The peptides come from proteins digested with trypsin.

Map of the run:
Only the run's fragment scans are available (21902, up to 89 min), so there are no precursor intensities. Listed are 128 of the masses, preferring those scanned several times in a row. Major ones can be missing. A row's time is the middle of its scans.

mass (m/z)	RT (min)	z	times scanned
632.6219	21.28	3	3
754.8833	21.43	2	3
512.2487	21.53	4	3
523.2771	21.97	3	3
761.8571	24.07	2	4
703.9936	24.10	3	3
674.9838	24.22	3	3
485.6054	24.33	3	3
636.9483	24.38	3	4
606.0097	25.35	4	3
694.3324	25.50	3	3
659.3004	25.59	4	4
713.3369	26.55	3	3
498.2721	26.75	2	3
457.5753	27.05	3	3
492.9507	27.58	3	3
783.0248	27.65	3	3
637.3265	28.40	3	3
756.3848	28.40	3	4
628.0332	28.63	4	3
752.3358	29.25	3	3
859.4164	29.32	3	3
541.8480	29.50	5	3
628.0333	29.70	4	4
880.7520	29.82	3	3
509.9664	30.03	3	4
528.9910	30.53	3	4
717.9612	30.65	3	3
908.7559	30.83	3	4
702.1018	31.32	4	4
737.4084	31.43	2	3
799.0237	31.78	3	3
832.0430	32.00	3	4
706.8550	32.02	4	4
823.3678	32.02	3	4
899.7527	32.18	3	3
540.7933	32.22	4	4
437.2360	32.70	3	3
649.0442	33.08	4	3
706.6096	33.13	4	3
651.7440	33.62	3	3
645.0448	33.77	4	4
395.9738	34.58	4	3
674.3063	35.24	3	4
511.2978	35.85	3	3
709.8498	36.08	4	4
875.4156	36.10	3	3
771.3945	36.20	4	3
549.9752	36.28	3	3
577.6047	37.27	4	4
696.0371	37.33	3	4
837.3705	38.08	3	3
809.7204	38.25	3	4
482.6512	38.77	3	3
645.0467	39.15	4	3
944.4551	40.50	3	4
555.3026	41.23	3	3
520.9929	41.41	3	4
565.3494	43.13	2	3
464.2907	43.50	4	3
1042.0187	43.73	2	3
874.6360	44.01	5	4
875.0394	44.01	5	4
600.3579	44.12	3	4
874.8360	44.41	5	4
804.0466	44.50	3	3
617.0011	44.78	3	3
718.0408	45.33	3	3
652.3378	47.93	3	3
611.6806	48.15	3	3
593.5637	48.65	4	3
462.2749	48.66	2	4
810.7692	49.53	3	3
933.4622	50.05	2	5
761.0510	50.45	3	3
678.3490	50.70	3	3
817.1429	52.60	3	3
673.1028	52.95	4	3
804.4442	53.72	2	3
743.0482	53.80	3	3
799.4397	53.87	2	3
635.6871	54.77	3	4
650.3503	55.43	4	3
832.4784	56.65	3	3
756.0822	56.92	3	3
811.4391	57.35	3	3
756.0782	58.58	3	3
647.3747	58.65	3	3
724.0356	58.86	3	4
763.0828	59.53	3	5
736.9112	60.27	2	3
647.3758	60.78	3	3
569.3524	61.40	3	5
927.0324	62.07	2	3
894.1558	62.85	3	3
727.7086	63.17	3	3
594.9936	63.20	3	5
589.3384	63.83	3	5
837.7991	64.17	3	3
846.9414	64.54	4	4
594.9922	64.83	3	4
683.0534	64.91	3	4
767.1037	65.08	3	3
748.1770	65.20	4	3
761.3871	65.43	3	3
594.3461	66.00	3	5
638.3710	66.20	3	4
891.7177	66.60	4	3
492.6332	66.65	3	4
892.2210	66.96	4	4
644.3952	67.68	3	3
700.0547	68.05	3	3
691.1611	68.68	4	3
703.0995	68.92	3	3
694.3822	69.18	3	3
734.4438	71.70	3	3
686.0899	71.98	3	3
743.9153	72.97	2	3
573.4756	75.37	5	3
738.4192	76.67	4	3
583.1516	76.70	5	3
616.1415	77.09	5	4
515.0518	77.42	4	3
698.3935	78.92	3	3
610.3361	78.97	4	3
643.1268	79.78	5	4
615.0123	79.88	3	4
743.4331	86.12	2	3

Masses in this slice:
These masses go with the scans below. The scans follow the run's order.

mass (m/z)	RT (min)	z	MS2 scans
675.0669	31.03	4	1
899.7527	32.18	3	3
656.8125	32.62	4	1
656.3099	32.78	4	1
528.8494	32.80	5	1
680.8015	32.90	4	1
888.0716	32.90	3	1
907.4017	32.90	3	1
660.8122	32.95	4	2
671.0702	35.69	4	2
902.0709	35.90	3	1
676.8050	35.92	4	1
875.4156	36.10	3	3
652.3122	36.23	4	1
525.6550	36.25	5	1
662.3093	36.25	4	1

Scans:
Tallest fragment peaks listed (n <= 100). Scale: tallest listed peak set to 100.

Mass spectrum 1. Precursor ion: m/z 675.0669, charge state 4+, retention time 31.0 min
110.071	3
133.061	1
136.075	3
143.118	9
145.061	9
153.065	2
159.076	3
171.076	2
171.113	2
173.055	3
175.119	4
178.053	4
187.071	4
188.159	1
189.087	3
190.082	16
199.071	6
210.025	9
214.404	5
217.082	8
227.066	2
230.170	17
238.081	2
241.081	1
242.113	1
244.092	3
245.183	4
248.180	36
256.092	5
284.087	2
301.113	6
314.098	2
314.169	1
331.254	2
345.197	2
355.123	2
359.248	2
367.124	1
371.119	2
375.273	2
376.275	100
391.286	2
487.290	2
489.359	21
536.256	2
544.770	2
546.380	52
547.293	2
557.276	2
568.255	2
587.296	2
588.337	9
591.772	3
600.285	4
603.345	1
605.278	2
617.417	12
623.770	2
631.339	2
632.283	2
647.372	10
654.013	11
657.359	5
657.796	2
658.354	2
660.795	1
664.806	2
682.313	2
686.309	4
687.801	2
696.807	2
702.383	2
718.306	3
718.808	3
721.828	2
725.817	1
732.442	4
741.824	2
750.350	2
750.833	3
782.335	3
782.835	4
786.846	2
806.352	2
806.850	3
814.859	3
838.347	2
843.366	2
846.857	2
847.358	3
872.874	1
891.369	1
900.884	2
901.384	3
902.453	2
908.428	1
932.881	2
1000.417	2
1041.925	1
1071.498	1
Ions assigned: y(1) at 376.275; y(3) at 546.380; y(2) at 489.359; tag ion at 230.170; y(4) at 617.417; GD-CO internal at 145.061; GL-CO internal at 143.118; DT internal at 217.082; DT-H2O internal at 199.071; b(11) 2+ iso1 at 782.835; y(5) at 732.442; y(2) 2+ at 245.183; EG internal at 187.071; imm. Y at 136.075; QD internal at 244.092; imm. H at 110.071; GD internal at 173.055; b(12) 2+ iso1 at 847.358; b(11) 2+ at 782.335; b(10) 2+ at 718.306; b(10) 2+ iso1 at 718.808; EG-CO internal at 159.076; DT-CO internal at 189.087; b(14) 2+ at 932.881; y(1)-NH3 at 359.248; b(12) 2+ at 846.857; GL internal at 171.113; b(12)-NH3 2+ at 838.347; b(1) at 345.197; b(4) at 587.296; b(9) 2+ at 660.795
Proposed peptide: (+229.16)-DQGGYTM(+15.99)H(+57.02)QDQEGDTDAGLK(+229.16) (speculative, 35%); else (+229.16)-DQGGYTM(+15.99)HQD(+57.02)QEGDTDAGLK(+229.16) (speculative, 35%)

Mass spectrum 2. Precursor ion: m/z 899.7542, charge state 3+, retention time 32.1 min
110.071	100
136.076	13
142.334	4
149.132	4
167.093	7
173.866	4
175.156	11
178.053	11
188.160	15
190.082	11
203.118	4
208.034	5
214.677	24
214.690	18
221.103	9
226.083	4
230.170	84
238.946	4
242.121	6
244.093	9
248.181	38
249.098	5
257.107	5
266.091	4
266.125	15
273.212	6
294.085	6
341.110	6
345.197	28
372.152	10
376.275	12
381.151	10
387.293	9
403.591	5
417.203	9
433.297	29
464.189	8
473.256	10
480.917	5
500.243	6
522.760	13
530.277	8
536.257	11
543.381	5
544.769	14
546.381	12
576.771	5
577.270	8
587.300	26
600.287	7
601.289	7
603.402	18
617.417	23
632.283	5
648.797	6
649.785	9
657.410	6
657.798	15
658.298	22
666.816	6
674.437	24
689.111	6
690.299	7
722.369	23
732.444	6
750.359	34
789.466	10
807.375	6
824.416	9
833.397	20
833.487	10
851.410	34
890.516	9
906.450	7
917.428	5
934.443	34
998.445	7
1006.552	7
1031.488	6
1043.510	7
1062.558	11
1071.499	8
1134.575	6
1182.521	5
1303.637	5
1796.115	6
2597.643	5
Ions assigned: none made
Proposed peptide: unassigned

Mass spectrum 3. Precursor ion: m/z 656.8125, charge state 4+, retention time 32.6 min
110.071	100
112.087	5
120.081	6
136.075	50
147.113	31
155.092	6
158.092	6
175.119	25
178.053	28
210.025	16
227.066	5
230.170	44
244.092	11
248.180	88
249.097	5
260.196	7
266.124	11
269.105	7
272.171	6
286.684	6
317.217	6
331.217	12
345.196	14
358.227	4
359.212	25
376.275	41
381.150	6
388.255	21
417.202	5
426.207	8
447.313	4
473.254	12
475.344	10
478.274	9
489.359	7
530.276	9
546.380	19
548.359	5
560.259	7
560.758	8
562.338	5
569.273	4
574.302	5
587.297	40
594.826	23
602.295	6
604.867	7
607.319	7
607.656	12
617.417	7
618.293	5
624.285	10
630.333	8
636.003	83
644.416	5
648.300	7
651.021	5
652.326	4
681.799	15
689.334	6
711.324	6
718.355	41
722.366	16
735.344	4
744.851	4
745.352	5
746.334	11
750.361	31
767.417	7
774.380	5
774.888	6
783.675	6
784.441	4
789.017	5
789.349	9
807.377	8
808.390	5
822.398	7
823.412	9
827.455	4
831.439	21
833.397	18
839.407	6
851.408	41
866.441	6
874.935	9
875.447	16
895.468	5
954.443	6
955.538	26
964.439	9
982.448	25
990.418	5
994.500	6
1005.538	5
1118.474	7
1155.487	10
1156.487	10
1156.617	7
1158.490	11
Ions assigned: imm. H at 110.071; imm. Y at 136.075; tag ion at 230.170; b(6) at 851.408; y(1) at 376.275; b(4) at 587.297; b(5) at 750.361; b(7) at 982.448; y(3) at 546.380; b(6)-H2O at 833.397; a(5) at 722.366; b(10) 2+ at 681.799; b(1) at 345.196; b(2) at 473.254; DAG internal at 244.092; b(9) 2+ at 624.285; a(6) at 823.412; b(7)-H2O at 964.439; b(3) at 530.276; b(8) 2+ iso1 at 560.758; b(8) 2+ at 560.259; y(4) at 617.417; y(2) at 489.359; HQD internal at 381.150; y(11) 2+ at 689.334; y(8) at 1005.538; y(12)-NH3 2+ iso1 at 745.352; y(12)-NH3 2+ at 744.851
Proposed peptide: (+229.16)-DQGGYTMHQDQEGDTDAGLK(+229.16) (firm, 99%)

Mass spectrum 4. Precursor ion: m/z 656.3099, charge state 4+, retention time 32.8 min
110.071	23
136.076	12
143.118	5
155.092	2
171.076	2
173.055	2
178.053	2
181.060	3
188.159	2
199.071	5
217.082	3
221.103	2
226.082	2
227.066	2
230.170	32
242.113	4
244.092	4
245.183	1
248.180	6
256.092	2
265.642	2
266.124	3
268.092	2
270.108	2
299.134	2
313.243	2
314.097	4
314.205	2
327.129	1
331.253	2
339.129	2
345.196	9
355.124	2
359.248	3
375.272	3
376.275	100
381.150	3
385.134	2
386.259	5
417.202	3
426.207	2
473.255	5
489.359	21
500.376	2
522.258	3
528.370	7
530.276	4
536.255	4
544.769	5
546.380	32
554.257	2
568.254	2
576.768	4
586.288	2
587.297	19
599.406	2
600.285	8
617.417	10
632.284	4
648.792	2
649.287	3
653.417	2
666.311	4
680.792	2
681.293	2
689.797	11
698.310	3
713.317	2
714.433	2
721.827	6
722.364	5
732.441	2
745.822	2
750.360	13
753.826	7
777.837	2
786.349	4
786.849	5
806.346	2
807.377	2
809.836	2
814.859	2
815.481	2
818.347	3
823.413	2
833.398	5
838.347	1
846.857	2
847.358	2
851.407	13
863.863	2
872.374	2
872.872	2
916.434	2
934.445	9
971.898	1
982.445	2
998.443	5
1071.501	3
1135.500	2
Ions assigned: y(1) at 376.275; tag ion at 230.170; y(3) at 546.380; imm. H at 110.071; y(2) at 489.359; b(4) at 587.297; b(5) at 750.360; b(6) at 851.407; imm. Y at 136.076; b(10) 2+ at 689.797; y(4) at 617.417; b(1) at 345.196; b(7)-CH4SO at 934.445; y(3)-H2O at 528.370; b(11) 2+ at 753.826; a(5) at 722.364; b(7) at 998.443; DT(-18.01) internal at 199.071; b(6)-H2O at 833.398; b(2) at 473.255; b(9) 2+ at 632.284; DT(-18.01)D internal at 314.097; b(3) at 530.276; QD internal at 244.092; b(8)-CH4SO at 1071.501; HQ internal at 266.124; b(12) 2+ at 818.347; HQD internal at 381.150; DT(-18.01)-H2O internal at 181.060; y(1)-NH3 at 359.248; y(5)-H2O at 714.433; a(6) at 823.413; b(8) 2+ at 568.254; GD internal at 173.055; b(10)-H2O 2+ iso1 at 681.293; b(13) 2+ iso1 at 847.358; GDT(-18.01) internal at 256.092; DT(-18.01)-CO internal at 171.076; b(13) 2+ at 846.857; y(4)-H2O at 599.406; y(6) at 815.481; b(8) at 1135.500; EGDT(-18.01) internal at 385.134; b(12)-NH3 2+ at 809.836; y(5) at 732.441; b(10)-H2O 2+ at 680.792; T(-18.01)DA internal at 270.108; y(2) 2+ at 245.183; b(13)-NH3 2+ at 838.347; T(-18.01)DAG internal at 327.129
Proposed peptide: (+229.16)-DQGGYTM(+15.99)HQDQEGDT(-18.01)DAGLK(+229.16) (tentative, 40%); else (+229.16)-DQGGYTM(+15.99)HQDQEGDTD(-18.01)AGLK(+229.16) (speculative, 35%); else (+229.16)-DQGGYTM(+15.99)HQDQEGD(-18.01)TDAGLK(+229.16) (speculative, 15%)

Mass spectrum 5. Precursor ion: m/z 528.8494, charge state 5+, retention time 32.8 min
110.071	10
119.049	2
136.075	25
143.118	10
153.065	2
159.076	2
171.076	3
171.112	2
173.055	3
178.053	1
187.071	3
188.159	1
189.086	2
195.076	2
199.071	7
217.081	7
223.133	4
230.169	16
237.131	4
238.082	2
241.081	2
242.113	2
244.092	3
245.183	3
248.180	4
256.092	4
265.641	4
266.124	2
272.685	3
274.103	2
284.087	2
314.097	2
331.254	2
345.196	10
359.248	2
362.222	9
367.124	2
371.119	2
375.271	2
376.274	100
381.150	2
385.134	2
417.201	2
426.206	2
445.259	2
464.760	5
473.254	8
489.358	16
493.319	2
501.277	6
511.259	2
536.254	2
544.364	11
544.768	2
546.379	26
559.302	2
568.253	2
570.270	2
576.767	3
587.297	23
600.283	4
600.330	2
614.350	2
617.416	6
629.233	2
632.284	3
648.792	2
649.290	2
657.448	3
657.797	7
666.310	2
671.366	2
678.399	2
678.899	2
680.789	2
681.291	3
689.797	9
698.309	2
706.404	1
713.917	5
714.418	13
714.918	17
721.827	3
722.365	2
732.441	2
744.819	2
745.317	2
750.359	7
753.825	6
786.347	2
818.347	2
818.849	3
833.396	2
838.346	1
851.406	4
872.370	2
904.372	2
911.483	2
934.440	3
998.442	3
Relative to scan 3, this peptide measures about 15.99 Da heavier. The peaks in common include scan 3's b(2), b(4), b(5), b(6), y(1), y(2), y(3) and y(4). Moved by the same mass, divided by the ion's charge: scan 3's b(7) to 998.442, b(8) 2+ to 568.253, b(9) 2+ to 632.284, b(10) 2+ to 689.797.
Ions assigned: y(1) at 376.274; y(3) at 546.379; imm. Y at 136.075; b(4) at 587.297; tag ion at 230.169; y(2) at 489.358; imm. H at 110.071; b(1) at 345.196; GL-CO internal at 143.118; b(10) 2+ at 689.797; b(2) at 473.254; DT internal at 217.081; b(5) at 750.359; DT-H2O internal at 199.071; b(11) 2+ at 753.825; y(4) at 617.416; b(6) at 851.406; GDT-H2O internal at 256.092; b(9) 2+ at 632.284; y(2) 2+ at 245.183; GD internal at 173.055; b(7)-CH4SO at 934.440; b(10)-H2O 2+ iso1 at 681.291; b(12) 2+ iso1 at 818.849; b(7) at 998.442; EG internal at 187.071; QD internal at 244.092; b(10)-H2O 2+ at 680.789; b(4)-NH3 at 570.270; a(5) at 722.365; EG-CO internal at 159.076; HQD internal at 381.150; HQ internal at 266.124; y(1)-NH3 at 359.248; a(4) at 559.302; b(12) 2+ at 818.347; a(2) at 445.259; b(8) 2+ at 568.253; b(11)-NH3 2+ at 745.317; DT-CO internal at 189.086; b(6)-H2O at 833.396; GL internal at 171.112; b(14) 2+ at 904.372; b(11)-H2O 2+ at 744.819; GDT internal at 274.103; y(5) at 732.441; b(13)-NH3 2+ at 838.346
Proposed peptide: (+229.16)-DQGGYTM(+15.99)HQDQEGDTDAGLK(+229.16) (firm, 99%)

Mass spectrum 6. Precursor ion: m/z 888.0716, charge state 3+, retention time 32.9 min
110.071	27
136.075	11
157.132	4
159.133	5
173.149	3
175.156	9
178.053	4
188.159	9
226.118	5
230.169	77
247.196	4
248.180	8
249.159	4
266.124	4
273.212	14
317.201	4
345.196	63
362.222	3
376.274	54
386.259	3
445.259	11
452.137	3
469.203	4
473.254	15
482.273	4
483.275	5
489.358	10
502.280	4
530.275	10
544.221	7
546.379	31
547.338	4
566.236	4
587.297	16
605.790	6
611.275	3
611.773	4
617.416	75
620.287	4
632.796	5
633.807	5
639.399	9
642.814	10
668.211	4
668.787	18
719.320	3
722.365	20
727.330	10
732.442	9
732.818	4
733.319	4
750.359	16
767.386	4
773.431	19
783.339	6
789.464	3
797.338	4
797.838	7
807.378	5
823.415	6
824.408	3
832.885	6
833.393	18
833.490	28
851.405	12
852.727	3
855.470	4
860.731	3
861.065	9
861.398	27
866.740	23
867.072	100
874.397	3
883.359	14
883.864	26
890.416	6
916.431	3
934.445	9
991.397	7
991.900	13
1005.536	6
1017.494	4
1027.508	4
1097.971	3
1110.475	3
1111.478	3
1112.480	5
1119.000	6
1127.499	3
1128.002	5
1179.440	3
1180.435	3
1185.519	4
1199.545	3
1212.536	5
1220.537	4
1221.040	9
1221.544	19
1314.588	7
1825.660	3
Relative to scan 5, this peptide measures about 21.98 Da heavier. The peaks in common include scan 5's b(4), b(5), b(6), y(1), y(2), y(3), y(4) and y(5).
Ions assigned: tag ion at 230.169; y(4) at 617.416; b(1) at 345.196; y(1) at 376.274; y(3) at 546.379; y(6) at 833.490; imm. H at 110.071; parent-CH4SO 3+ at 866.740; a(5) at 722.365; b(6)-H2O at 833.393; b(5) at 750.359; b(4) at 587.297; b(2) at 473.254; b(6) at 851.405; a(2) at 445.259; imm. Y at 136.075; b(3) at 530.275; y(10) 2+ at 642.814; y(2) at 489.358; y(5) at 732.442; b(7)-CH4SO at 934.445; b(10)-CH4SO at 1314.588; y(13) 2+ at 832.885; a(6) at 823.415; y(10)-H2O 2+ at 633.807; a(1) at 317.201; a(3) at 502.280; QEGD(+21.98) internal at 452.137
Proposed peptide: (+229.16)-DQGGYTM(+15.99)HQDQEGDTDAGLK(+229.16) with a sodium ion in place of a proton (+21.982 Da); the site is not settled (good, 90%)

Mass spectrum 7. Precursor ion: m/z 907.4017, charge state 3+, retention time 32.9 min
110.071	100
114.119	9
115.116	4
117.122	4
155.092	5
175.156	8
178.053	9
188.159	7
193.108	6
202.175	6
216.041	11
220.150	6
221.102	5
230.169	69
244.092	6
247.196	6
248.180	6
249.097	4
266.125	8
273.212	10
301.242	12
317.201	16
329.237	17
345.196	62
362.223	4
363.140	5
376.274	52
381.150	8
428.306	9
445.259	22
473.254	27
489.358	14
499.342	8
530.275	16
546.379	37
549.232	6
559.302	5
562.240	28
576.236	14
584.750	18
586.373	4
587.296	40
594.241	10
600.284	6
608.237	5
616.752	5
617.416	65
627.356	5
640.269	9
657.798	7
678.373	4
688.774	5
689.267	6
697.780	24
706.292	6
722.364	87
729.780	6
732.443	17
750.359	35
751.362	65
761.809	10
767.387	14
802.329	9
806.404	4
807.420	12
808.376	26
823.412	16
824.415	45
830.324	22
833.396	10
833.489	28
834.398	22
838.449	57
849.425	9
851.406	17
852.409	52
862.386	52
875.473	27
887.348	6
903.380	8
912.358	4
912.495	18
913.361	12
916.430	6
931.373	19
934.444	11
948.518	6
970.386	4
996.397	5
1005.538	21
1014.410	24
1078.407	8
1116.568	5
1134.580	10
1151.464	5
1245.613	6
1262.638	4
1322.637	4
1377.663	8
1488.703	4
Relative to scan 5, this peptide measures about 79.97 Da heavier. Shared peaks include that scan's b(1), b(2), b(4), y(1), y(2), y(3), y(4) and y(5). Shifted by that mass, divided by the ion's charge: scan 5's b(5) to 830.324, b(6) to 931.373, b(7) to 1078.407, b(8) 2+ to 608.237, b(10) 2+ to 729.780.
Ions assigned: imm. H at 110.071; tag ion at 230.169; y(4) at 617.416; b(1) at 345.196; y(1) at 376.274; b(4) at 587.296; y(3) at 546.379; y(6) at 833.489; b(2) at 473.254; b(7)-CH4SO at 1014.410; a(2) at 445.259; b(5) at 830.324; y(8) at 1005.538; b(6) at 931.373; y(5) at 732.443; a(1) at 317.201; b(3) at 530.275; y(2) at 489.358; b(6)-H2O at 913.361; imm. Y(ph) at 216.041; y(9) at 1134.580; a(5) at 802.329; HQD internal at 381.150; a(6) at 903.380; b(7) at 1078.407; y(11) at 1377.663; DAG internal at 244.092; y(7) at 948.518; b(10) 2+ at 729.780; y(10)-NH3 at 1245.613; y(9)-H2O at 1116.568; b(8)-CH4SO at 1151.464; a(4) at 559.302; b(8) 2+ at 608.237; y(10) at 1262.638; y(12)-NH3 at 1488.703
Proposed peptide: (+229.16)-DQGGY(+79.97)TM(+15.99)HQDQEGDTDAGLK(+229.16) (good, 95%)

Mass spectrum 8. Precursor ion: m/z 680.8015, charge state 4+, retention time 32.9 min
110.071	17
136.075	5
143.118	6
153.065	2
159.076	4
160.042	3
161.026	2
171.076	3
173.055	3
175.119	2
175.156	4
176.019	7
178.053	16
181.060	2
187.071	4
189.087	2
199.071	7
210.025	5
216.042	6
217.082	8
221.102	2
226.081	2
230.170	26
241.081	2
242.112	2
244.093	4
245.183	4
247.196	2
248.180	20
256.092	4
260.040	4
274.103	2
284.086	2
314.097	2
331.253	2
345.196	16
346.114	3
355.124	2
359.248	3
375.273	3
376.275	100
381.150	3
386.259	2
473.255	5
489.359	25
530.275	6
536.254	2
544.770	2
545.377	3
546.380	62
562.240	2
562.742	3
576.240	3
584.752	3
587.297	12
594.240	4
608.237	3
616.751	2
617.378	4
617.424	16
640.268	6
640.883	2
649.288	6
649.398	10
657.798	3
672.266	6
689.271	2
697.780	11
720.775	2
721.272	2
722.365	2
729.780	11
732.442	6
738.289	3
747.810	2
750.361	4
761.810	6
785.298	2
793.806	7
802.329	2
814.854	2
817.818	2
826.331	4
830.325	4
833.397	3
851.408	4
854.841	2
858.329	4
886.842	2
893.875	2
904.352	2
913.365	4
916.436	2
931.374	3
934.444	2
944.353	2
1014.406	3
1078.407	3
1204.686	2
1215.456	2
Same neutral mass as scan 7, at another charge and at about the same time. Shared peaks include scan 7's b(6), b(7), b(8) 2+, b(10) 2+, y(1), y(2), y(3) and y(5).
Ions assigned: y(1) at 376.275; y(3) at 546.380; tag ion at 230.170; y(2) at 489.359; imm. H at 110.071; b(1) at 345.196; b(4) at 587.297; b(10) 2+ at 729.780; DT internal at 217.082; b(11) 2+ at 793.806; DT-H2O internal at 199.071; imm. Y(ph) at 216.042; y(5) at 732.442; b(9) 2+ at 672.266; b(3) at 530.275; b(2) at 473.255; imm. Y at 136.075; b(5) at 830.325; QD internal at 244.093; GDT-H2O internal at 256.092; b(12) 2+ at 858.329; EG internal at 187.071; y(2) 2+ at 245.183; EG-CO internal at 159.076; b(6)-H2O at 913.365; b(7)-CH4SO at 1014.406; b(8) 2+ at 608.237; b(7) at 1078.407; y(18) 4+ at 562.742; b(6) at 931.374; HQD internal at 381.150; GD internal at 173.055; y(1)-NH3 at 359.248; b(11)-NH3 2+ at 785.298; DT-CO internal at 189.087; b(14) 2+ at 944.353; b(10)-NH3 2+ at 721.272; b(13) 2+ at 886.842; b(8) at 1215.456; GDT internal at 274.103; b(10)-H2O 2+ at 720.775; a(5) at 802.329
Proposed peptide: (+229.16)-DQGGY(+79.97)TM(+15.99)HQDQEGDTDAGLK(+229.16) (firm, 99%)

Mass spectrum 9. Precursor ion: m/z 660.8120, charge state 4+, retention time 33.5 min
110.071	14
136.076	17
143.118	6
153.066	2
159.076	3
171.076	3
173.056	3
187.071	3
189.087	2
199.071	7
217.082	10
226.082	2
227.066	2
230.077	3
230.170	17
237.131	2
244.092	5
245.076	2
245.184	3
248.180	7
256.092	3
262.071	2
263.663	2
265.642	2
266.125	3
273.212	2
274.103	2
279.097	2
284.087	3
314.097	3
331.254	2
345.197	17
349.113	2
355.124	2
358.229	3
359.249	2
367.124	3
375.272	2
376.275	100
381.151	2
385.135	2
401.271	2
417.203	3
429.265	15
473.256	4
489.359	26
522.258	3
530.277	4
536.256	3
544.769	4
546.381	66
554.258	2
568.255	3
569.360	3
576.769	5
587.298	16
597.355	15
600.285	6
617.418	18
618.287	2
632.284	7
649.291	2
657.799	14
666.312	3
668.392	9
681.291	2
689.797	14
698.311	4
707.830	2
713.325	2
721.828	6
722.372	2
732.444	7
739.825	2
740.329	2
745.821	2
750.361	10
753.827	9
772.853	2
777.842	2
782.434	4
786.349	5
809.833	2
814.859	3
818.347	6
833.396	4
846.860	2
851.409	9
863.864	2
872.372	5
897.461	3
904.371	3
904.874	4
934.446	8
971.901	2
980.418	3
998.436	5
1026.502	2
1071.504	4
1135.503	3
The same neutral mass as scan 5, at another charge. Shared peaks include that scan's b(12) 2+, b(14) 2+, y(1), y(2), y(2) 2+, y(3), y(4) and y(5).
Ions assigned: y(1) at 376.275; y(3) at 546.381; y(2) at 489.359; y(4) at 617.418; imm. Y at 136.076; b(1) at 345.197; tag ion at 230.170; b(4) at 587.298; imm. H at 110.071; b(10) 2+ at 689.797; b(5) at 750.361; DT internal at 217.082; b(6) at 851.409; b(11) 2+ at 753.827; b(7)-CH4SO at 934.446; DT-H2O internal at 199.071; y(5) at 732.444; b(9) 2+ at 632.284; b(12) 2+ at 818.347; QD internal at 244.092; b(7) at 998.436; b(2) at 473.256; b(3) at 530.277; b(8)-CH4SO at 1071.504; b(14) 2+ iso1 at 904.874; b(6)-H2O at 833.396; GDT-H2O internal at 256.092; EG-CO internal at 159.076; EG internal at 187.071; HQ internal at 266.125; b(8) 2+ at 568.255; GD internal at 173.056; b(14) 2+ at 904.371; b(8) at 1135.503; y(2) 2+ at 245.184; HQD internal at 381.151; DT-CO internal at 189.087; b(12)-NH3 2+ at 809.833; y(1)-NH3 at 359.249; GDT internal at 274.103; b(10)-NH3 2+ at 681.291; b(13) 2+ at 846.860
Proposed peptide: (+229.16)-DQGGYTM(+15.99)HQDQEGDTDAGLK(+229.16) (firm, 99%)

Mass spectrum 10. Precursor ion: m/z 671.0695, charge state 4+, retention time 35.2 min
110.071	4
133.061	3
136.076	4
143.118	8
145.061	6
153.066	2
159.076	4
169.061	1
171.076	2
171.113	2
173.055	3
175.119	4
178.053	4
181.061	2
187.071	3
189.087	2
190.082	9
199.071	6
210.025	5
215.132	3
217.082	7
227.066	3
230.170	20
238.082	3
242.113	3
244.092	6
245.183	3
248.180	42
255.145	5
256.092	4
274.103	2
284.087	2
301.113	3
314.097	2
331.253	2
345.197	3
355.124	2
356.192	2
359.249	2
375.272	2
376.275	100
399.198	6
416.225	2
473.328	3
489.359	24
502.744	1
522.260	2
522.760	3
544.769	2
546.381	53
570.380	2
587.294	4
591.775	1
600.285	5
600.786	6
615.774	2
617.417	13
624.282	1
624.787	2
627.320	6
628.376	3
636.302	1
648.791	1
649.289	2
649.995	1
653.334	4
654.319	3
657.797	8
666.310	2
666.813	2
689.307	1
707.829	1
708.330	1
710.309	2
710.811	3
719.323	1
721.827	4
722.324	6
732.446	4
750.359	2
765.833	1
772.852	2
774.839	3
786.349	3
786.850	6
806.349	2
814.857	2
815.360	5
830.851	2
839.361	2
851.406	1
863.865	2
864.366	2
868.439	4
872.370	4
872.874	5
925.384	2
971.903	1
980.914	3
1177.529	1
Ions assigned: y(1) at 376.275; y(3) at 546.381; y(2) at 489.359; tag ion at 230.170; y(4) at 617.417; GL-CO internal at 143.118; DT internal at 217.082; DT-H2O internal at 199.071; GD-CO internal at 145.061; QD internal at 244.092; y(5) at 732.446; EG-CO internal at 159.076; GDT-H2O internal at 256.092; imm. H at 110.071; b(4) at 587.294; imm. Y at 136.076; b(1) at 345.197; EG internal at 187.071; b(10) 2+ iso1 at 710.811; GD internal at 173.055; y(2) 2+ at 245.183; b(5) at 750.359; parent-NH3 4+ at 666.813; DT-CO internal at 189.087; GL internal at 171.113; b(10) 2+ at 710.309; GDT internal at 274.103; y(1)-NH3 at 359.249; b(6) at 851.406; EG-H2O internal at 169.061; b(11)-NH3 2+ at 765.833
Proposed peptide: (+229.16)-DQGGYTMH(+57.02)QDQEGDTDAGLK(+229.16) (tentative, 50%); else (+229.16)-DQGGYTMHQD(+57.02)QEGDTDAGLK(+229.16) (speculative, 20%)

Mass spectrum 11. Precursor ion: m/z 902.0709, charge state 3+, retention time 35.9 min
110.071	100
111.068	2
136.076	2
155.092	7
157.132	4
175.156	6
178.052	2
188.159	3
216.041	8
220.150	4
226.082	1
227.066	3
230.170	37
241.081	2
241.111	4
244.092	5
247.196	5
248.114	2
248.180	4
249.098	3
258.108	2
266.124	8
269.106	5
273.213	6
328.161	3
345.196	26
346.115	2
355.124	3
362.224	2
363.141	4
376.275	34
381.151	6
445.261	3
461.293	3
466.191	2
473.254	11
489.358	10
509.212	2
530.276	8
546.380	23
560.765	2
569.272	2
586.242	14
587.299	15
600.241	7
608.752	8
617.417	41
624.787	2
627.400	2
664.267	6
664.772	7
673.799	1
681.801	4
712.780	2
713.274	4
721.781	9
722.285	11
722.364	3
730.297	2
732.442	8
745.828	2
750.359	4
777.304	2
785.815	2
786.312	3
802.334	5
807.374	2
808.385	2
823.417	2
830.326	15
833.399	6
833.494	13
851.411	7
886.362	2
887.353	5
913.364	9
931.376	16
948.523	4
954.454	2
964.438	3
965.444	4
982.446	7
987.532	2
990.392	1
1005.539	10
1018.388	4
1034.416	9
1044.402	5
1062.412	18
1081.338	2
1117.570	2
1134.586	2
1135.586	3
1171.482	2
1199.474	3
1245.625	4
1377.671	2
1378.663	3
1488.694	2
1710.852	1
Relative to scan 8, this peptide measures about 15.99 Da lighter. Recurring here: scan 8's b(3), b(4), b(5), b(6), y(1), y(2), y(3) and y(5). Moved by the same mass, divided by the ion's charge: that scan's b(7) to 1062.412, b(8) to 1199.474, b(8) 2+ to 600.241, b(9) 2+ to 664.267, b(10) 2+ to 721.781.
Ions assigned: imm. H at 110.071; y(4) at 617.417; tag ion at 230.170; y(1) at 376.275; b(1) at 345.196; y(3) at 546.380; b(7) at 1062.412; b(6) at 931.376; b(4) at 587.299; b(5) at 830.326; y(6) at 833.494; b(2) at 473.254; b(10) 2+ iso1 at 722.285; y(8) at 1005.539; y(2) at 489.358; b(6)-H2O at 913.364; a(7) at 1034.416; b(10) 2+ at 721.781; imm. Y(ph) at 216.041; b(3) at 530.276; y(5) at 732.442; HQ internal at 266.124; b(8) 2+ at 600.241; b(9) 2+ iso1 at 664.772; HQD internal at 381.151; b(9) 2+ at 664.267; MH internal at 269.106; a(5) at 802.334; QD internal at 244.092; b(16) 2+ at 1044.402; y(7) at 948.523; y(10)-NH3 at 1245.625; MH-CO internal at 241.111; b(10)-NH3 2+ at 713.274; a(2) at 445.261; b(11) 2+ iso1 at 786.312; y(11) iso1 at 1378.663; b(8) at 1199.474; y(9) iso1 at 1135.586; b(10)-H2O 2+ at 712.780; y(8)-H2O at 987.532; y(11) at 1377.671; a(8) at 1171.482; y(9) at 1134.586; HQDQ internal at 509.212; QE internal at 258.108; y(12)-NH3 at 1488.694; b(11) 2+ at 785.815; imm. Y at 136.076; b(11)-NH3 2+ at 777.304
Proposed peptide: (+229.16)-DQGGY(+79.97)TMHQDQEGDTDAGLK(+229.16) (firm, 98%)

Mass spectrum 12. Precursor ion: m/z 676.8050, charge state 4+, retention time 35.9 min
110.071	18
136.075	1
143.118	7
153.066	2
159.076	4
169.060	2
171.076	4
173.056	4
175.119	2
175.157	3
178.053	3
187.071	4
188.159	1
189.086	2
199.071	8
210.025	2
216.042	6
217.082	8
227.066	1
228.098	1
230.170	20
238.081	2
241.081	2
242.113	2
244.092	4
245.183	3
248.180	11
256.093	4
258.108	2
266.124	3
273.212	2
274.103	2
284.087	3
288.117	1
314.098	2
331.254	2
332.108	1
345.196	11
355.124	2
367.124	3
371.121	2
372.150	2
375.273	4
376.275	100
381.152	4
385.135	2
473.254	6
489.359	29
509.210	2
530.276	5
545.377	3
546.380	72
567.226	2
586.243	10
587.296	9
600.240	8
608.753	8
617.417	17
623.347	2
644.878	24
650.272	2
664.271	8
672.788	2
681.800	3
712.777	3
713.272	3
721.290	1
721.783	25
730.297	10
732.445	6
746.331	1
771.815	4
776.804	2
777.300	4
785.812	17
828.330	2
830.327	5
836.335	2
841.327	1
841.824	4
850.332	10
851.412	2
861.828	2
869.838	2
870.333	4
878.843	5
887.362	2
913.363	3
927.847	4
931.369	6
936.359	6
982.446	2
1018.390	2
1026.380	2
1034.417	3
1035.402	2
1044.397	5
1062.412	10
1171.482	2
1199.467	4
The same neutral mass as scan 11, in a different charge state and at about the same time. Recurring here: scan 11's b(10) 2+, b(11) 2+, b(16) 2+, y(1), y(2), y(3), y(4) and y(5).
Ions assigned: y(1) at 376.275; y(3) at 546.380; y(2) at 489.359; b(10) 2+ at 721.783; tag ion at 230.170; imm. H at 110.071; y(4) at 617.417; b(11) 2+ at 785.812; b(1) at 345.196; b(7) at 1062.412; b(12) 2+ at 850.332; b(4) at 587.296; b(9) 2+ at 664.271; b(8) 2+ at 600.240; DT internal at 217.082; DT-H2O internal at 199.071; y(5) at 732.445; b(6) at 931.369; imm. Y(ph) at 216.042; b(14) 2+ at 936.359; b(2) at 473.254; b(13) 2+ at 878.843; b(5) at 830.327; b(3) at 530.276; b(16) 2+ at 1044.397; QD internal at 244.092; b(11)-NH3 2+ at 777.300; EG internal at 187.071; b(8) at 1199.467; b(14)-NH3 2+ at 927.847; HQD internal at 381.152; GD internal at 173.056; EG-CO internal at 159.076; b(12)-NH3 2+ at 841.824; b(13)-NH3 2+ at 870.333; GDT-H2O internal at 256.093; b(10)-NH3 2+ at 713.272; b(6)-H2O at 913.363; HQ internal at 266.124; a(7) at 1034.417; y(2) 2+ at 245.183; b(10)-H2O 2+ at 712.777; b(11)-H2O 2+ at 776.804; DTD-H2O internal at 314.098; GDT internal at 274.103; DT-CO internal at 189.086; b(13)-H2O 2+ at 869.838; EG-H2O internal at 169.060; a(8) at 1171.482; QDQ internal at 372.150; HQDQ internal at 509.210; QE internal at 258.108; TDA internal at 288.117; b(12)-H2O 2+ at 841.327; imm. Y at 136.075; DTD internal at 332.108
Proposed peptide: (+229.16)-DQGGY(+79.97)TMHQDQEGDTDAGLK(+229.16) (firm, 99%)

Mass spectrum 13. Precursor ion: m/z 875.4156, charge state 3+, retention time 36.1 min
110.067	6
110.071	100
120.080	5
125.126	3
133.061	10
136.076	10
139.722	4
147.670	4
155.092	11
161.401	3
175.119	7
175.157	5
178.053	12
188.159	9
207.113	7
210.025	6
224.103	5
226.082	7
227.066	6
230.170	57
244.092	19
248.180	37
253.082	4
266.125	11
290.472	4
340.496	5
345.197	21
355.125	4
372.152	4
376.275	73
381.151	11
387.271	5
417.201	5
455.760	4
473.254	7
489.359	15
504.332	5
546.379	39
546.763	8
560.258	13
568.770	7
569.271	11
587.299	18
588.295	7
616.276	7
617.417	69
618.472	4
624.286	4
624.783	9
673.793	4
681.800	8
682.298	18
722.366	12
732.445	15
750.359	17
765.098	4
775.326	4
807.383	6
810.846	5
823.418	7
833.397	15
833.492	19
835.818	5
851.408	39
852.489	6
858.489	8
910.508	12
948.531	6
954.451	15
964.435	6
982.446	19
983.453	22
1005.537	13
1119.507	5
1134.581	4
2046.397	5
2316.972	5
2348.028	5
The same neutral mass as scan 3, in a different charge state, but 3 min later. Shared peaks include that scan's b(8) 2+, b(9) 2+, b(10) 2+, y(1), y(2), y(3), y(4) and y(8).
Ions assigned: imm. H at 110.071; y(1) at 376.275; y(4) at 617.417; tag ion at 230.170; y(3) at 546.379; b(6) at 851.408; b(7) iso1 at 983.453; b(1) at 345.197; b(7) at 982.446; QD internal at 244.092; y(6) at 833.492; b(4) at 587.299; b(5) at 750.359; a(7) at 954.451; y(5) at 732.445; y(2) at 489.359; b(6)-H2O at 833.397; y(8) at 1005.537; b(8) 2+ at 560.258; a(5) at 722.366; HQ internal at 266.125; HQD internal at 381.151; imm. Y at 136.076; b(10) 2+ at 681.800; a(6) at 823.418; b(2) at 473.254; b(7)-H2O at 964.435; b(8) at 1119.507; QDQ internal at 372.152; y(9) at 1134.581; b(9) 2+ at 624.286
Proposed peptide: (+229.16)-DQGGYTMHQDQEGDTDAGLK(+229.16) (firm, 99%)

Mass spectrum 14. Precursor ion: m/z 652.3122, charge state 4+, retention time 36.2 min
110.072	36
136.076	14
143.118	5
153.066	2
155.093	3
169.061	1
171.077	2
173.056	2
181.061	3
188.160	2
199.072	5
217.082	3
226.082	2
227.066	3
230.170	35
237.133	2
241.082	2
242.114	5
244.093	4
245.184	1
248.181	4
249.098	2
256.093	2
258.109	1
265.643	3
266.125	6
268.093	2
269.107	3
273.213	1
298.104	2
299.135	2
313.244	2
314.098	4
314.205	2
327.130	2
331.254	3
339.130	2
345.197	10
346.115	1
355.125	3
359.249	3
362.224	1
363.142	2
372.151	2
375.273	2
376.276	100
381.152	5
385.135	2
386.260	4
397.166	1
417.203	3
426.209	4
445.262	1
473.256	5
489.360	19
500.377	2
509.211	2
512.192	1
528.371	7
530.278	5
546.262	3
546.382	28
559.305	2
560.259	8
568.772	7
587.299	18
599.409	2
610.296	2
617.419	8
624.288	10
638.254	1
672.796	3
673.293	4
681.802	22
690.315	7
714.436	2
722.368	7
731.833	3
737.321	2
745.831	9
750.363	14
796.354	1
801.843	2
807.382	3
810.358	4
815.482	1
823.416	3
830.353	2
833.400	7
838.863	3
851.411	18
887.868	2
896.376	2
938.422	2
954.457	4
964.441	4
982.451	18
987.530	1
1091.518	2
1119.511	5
Against scan 3, the neutral mass is about 18.00 Da lighter. Recurring here: that scan's b(7), b(8) 2+, b(9) 2+, b(10) 2+, y(1), y(2), y(3) and y(4). Shifted by that mass: scan 3's y(8) to 987.530.
Ions assigned: y(1) at 376.276; imm. H at 110.072; tag ion at 230.170; y(3) at 546.382; b(10) 2+ at 681.802; y(2) at 489.360; b(6) at 851.411; b(4) at 587.299; b(7) at 982.451; b(5) at 750.363; imm. Y at 136.076; b(1) at 345.197; b(9) 2+ at 624.288; b(11) 2+ at 745.831; y(4) at 617.419; b(8) 2+ at 560.259; a(5) at 722.368; b(6)-H2O at 833.400; y(3)-H2O at 528.371; HQ internal at 266.125; TD(-18.01) internal at 199.072; b(8) at 1119.511; b(2) at 473.256; b(3) at 530.278; HQD internal at 381.152; b(12) 2+ at 810.358; QD internal at 244.093; b(10)-NH3 2+ at 673.293; b(7)-H2O at 964.441; a(7) at 954.457; DTD(-18.01) internal at 314.098; TD(-18.01)-H2O internal at 181.061; a(6) at 823.416; b(10)-H2O 2+ at 672.796; b(13) 2+ at 838.863; MH internal at 269.107; y(1)-NH3 at 359.249; DT internal at 217.082; b(11)-NH3 2+ at 737.321; b(14) 2+ at 896.376; b(12)-NH3 2+ at 801.843; D(-18.01)AG internal at 226.082; TD(-18.01)-CO internal at 171.077; GD internal at 173.056; a(8) at 1091.518; y(5) at 714.436; HQDQ internal at 509.211; b(13)-NH3 2+ at 830.353; DTD(-18.01)A internal at 385.135; b(14)-NH3 2+ at 887.868; y(4)-H2O at 599.409; QDQ internal at 372.151; a(4) at 559.305; TD(-18.01)AG internal at 327.130; a(2) at 445.262; MHQD internal at 512.192; y(6) at 815.482; QE internal at 258.109; MHQ internal at 397.166; y(8) at 987.530; D(-18.01)A internal at 169.061; y(2) 2+ at 245.184
Proposed peptide: (+229.16)-DQGGYTMHQDQEGDTD(-18.01)AGLK(+229.16) (fair, 75%); else (+229.16)-DQGGYTMHQDQEGDT(-18.01)DAGLK(+229.16) (speculative, 15%)

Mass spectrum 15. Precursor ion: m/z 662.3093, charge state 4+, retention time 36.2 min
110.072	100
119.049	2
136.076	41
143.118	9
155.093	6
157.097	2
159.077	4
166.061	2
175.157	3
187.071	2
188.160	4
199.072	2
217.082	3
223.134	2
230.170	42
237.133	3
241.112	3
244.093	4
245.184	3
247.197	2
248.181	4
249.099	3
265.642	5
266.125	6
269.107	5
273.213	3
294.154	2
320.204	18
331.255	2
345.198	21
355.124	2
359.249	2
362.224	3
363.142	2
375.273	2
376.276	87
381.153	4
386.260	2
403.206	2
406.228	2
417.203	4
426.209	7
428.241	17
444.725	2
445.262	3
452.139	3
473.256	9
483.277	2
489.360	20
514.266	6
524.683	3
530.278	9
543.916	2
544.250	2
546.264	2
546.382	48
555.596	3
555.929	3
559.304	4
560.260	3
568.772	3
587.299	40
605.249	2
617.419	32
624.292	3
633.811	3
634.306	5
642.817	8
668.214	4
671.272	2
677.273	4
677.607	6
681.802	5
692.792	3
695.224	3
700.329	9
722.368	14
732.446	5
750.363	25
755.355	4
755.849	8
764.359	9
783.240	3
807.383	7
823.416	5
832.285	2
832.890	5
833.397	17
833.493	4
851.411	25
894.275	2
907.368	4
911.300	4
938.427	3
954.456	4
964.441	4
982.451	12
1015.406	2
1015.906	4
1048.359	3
Relative to scan 6, this peptide measures about 15.98 Da lighter. Shared peaks include scan 6's y(1), y(2), y(3), y(4), y(5), y(6), y(10) 2+ and y(13) 2+.
Ions assigned: imm. H at 110.072; y(1) at 376.276; y(3) at 546.382; tag ion at 230.170; imm. Y at 136.076; b(4) at 587.299; y(4) at 617.419; b(5) at 750.363; b(6) at 851.411; b(1) at 345.198; y(2) at 489.360; b(6)-H2O at 833.397; a(5) at 722.368; b(7) at 982.451; y(11) 2+ at 700.329; b(3) at 530.278; b(2) at 473.256; y(12) 2+ at 764.359; y(12)-NH3 2+ at 755.849; y(10) 2+ at 642.817; HQ internal at 266.125; y(8) 2+ at 514.266; a(6) at 823.416; MH internal at 269.107; y(5) at 732.446; y(13) 2+ at 832.890; y(10)-NH3 2+ at 634.306; b(10) 2+ at 681.802; y(6) at 833.493; b(16) 2+ iso1 at 1015.906; HQD internal at 381.153; b(7)-H2O at 964.441; QD internal at 244.093; b(14) 2+ at 907.368; y(12)-H2O 2+ at 755.355; a(4) at 559.304; a(7) at 954.456; EG-CO internal at 159.077; b(8) 2+ at 560.260; TD internal at 217.082; QEGD(+21.98) internal at 452.139; y(13) 3+ iso1 at 555.929; a(2) at 445.262; y(10)-H2O 2+ at 633.811; MH-CO internal at 241.112; b(9) 2+ at 624.292; y(2) 2+ at 245.184; y(13) 3+ at 555.596; b(16) 2+ at 1015.406; y(1)-NH3 at 359.249; EG internal at 187.071; y(18) 4+ at 544.250; TD-H2O internal at 199.072
Proposed peptide: (+229.16)-DQGGYTMHQDQEGDTDAGLK(+229.16) with a sodium ion in place of a proton (+21.982 Da) (unlocalised) (good, 90%)

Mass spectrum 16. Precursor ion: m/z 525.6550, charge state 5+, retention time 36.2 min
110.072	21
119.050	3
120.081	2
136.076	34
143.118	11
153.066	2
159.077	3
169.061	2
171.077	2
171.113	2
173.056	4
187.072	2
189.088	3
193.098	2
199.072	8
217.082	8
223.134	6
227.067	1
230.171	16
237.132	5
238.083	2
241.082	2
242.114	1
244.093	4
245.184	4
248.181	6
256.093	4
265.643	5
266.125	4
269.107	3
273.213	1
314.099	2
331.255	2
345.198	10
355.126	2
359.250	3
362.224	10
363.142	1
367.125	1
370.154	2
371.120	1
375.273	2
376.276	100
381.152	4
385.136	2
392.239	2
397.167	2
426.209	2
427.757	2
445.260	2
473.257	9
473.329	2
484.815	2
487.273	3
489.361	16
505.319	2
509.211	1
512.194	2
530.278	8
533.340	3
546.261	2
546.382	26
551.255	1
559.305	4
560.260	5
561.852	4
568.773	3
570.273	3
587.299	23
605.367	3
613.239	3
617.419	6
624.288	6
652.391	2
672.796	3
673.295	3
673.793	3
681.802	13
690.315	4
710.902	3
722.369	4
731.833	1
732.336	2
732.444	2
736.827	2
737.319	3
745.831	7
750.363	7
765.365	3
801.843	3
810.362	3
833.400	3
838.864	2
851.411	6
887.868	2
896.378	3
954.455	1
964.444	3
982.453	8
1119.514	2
Same neutral mass as scan 13, in a different charge state and at about the same time. Recurring here: that scan's b(8) 2+, b(9) 2+, b(10) 2+, y(1), y(2), y(3), y(4) and y(5).
Ions assigned: y(1) at 376.276; imm. Y at 136.076; y(3) at 546.382; b(4) at 587.299; imm. H at 110.072; tag ion at 230.171; y(2) at 489.361; b(10) 2+ at 681.802; GL-CO internal at 143.118; b(1) at 345.198; b(2) at 473.257; b(7) at 982.453; b(3) at 530.278; DT internal at 217.082; DT-H2O internal at 199.072; b(5) at 750.363; b(11) 2+ at 745.831; b(9) 2+ at 624.288; b(6) at 851.411; y(4) at 617.419; b(8) 2+ at 560.260; HQ internal at 266.125; a(5) at 722.369; GD internal at 173.056; y(2) 2+ at 245.184; HQD internal at 381.152; a(4) at 559.305; QD internal at 244.093; b(4)-NH3 at 570.273; b(10)-NH3 2+ iso1 at 673.793; b(10)-NH3 2+ at 673.295; b(14) 2+ at 896.378; EG-CO internal at 159.077; b(6)-H2O at 833.400; b(7)-H2O at 964.444; b(12)-NH3 2+ at 801.843; b(10)-H2O 2+ at 672.796; y(1)-NH3 at 359.250; DT-CO internal at 189.088; MH internal at 269.107; b(11)-NH3 2+ at 737.319; b(8) at 1119.514; EG internal at 187.072; GL internal at 171.113; y(5) at 732.444; EG-H2O internal at 169.061; a(2) at 445.260; b(11)-H2O 2+ at 736.827; TMH internal at 370.154; MHQD internal at 512.194; b(13) 2+ at 838.864; MHQ internal at 397.167; b(14)-NH3 2+ at 887.868; HQDQ internal at 509.211; a(7) at 954.455; b(8)-H2O 2+ at 551.255
Proposed peptide: (+229.16)-DQGGYTMHQDQEGDTDAGLK(+229.16) (good, 90%)

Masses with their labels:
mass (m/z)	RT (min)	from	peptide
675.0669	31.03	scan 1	(+229.16)-DQGGYTM(+15.99)H(+57.02)QDQEGDTDAGLK(+229.16) (only a guess)
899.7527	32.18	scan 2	unknown
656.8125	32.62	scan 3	(+229.16)-DQGGYTMHQDQEGDTDAGLK(+229.16)
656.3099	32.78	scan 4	(+229.16)-DQGGYTM(+15.99)HQDQEGDT(-18.01)DAGLK(+229.16) (site uncertain)
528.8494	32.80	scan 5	(+229.16)-DQGGYTM(+15.99)HQDQEGDTDAGLK(+229.16)
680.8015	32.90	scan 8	(+229.16)-DQGGY(+79.97)TM(+15.99)HQDQEGDTDAGLK(+229.16)
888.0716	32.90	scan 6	(+229.16)-DQGGYTM(+15.99)HQDQEGDTDAGLK(+229.16), carrying a sodium ion in place of a proton (+21.982 Da) at an undetermined site
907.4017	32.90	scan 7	(+229.16)-DQGGY(+79.97)TM(+15.99)HQDQEGDTDAGLK(+229.16)
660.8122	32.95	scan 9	(+229.16)-DQGGYTM(+15.99)HQDQEGDTDAGLK(+229.16)
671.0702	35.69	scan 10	(+229.16)-DQGGYTMH(+57.02)QDQEGDTDAGLK(+229.16) (only a guess)
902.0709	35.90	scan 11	(+229.16)-DQGGY(+79.97)TMHQDQEGDTDAGLK(+229.16)
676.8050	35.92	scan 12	(+229.16)-DQGGY(+79.97)TMHQDQEGDTDAGLK(+229.16)
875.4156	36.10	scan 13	(+229.16)-DQGGYTMHQDQEGDTDAGLK(+229.16)
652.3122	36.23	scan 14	(+229.16)-DQGGYTMHQDQEGDTD(-18.01)AGLK(+229.16) (site uncertain)
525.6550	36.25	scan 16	(+229.16)-DQGGYTMHQDQEGDTDAGLK(+229.16)
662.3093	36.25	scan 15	(+229.16)-DQGGYTMHQDQEGDTDAGLK(+229.16) plus a sodium ion in place of a proton (+21.982 Da), site not determined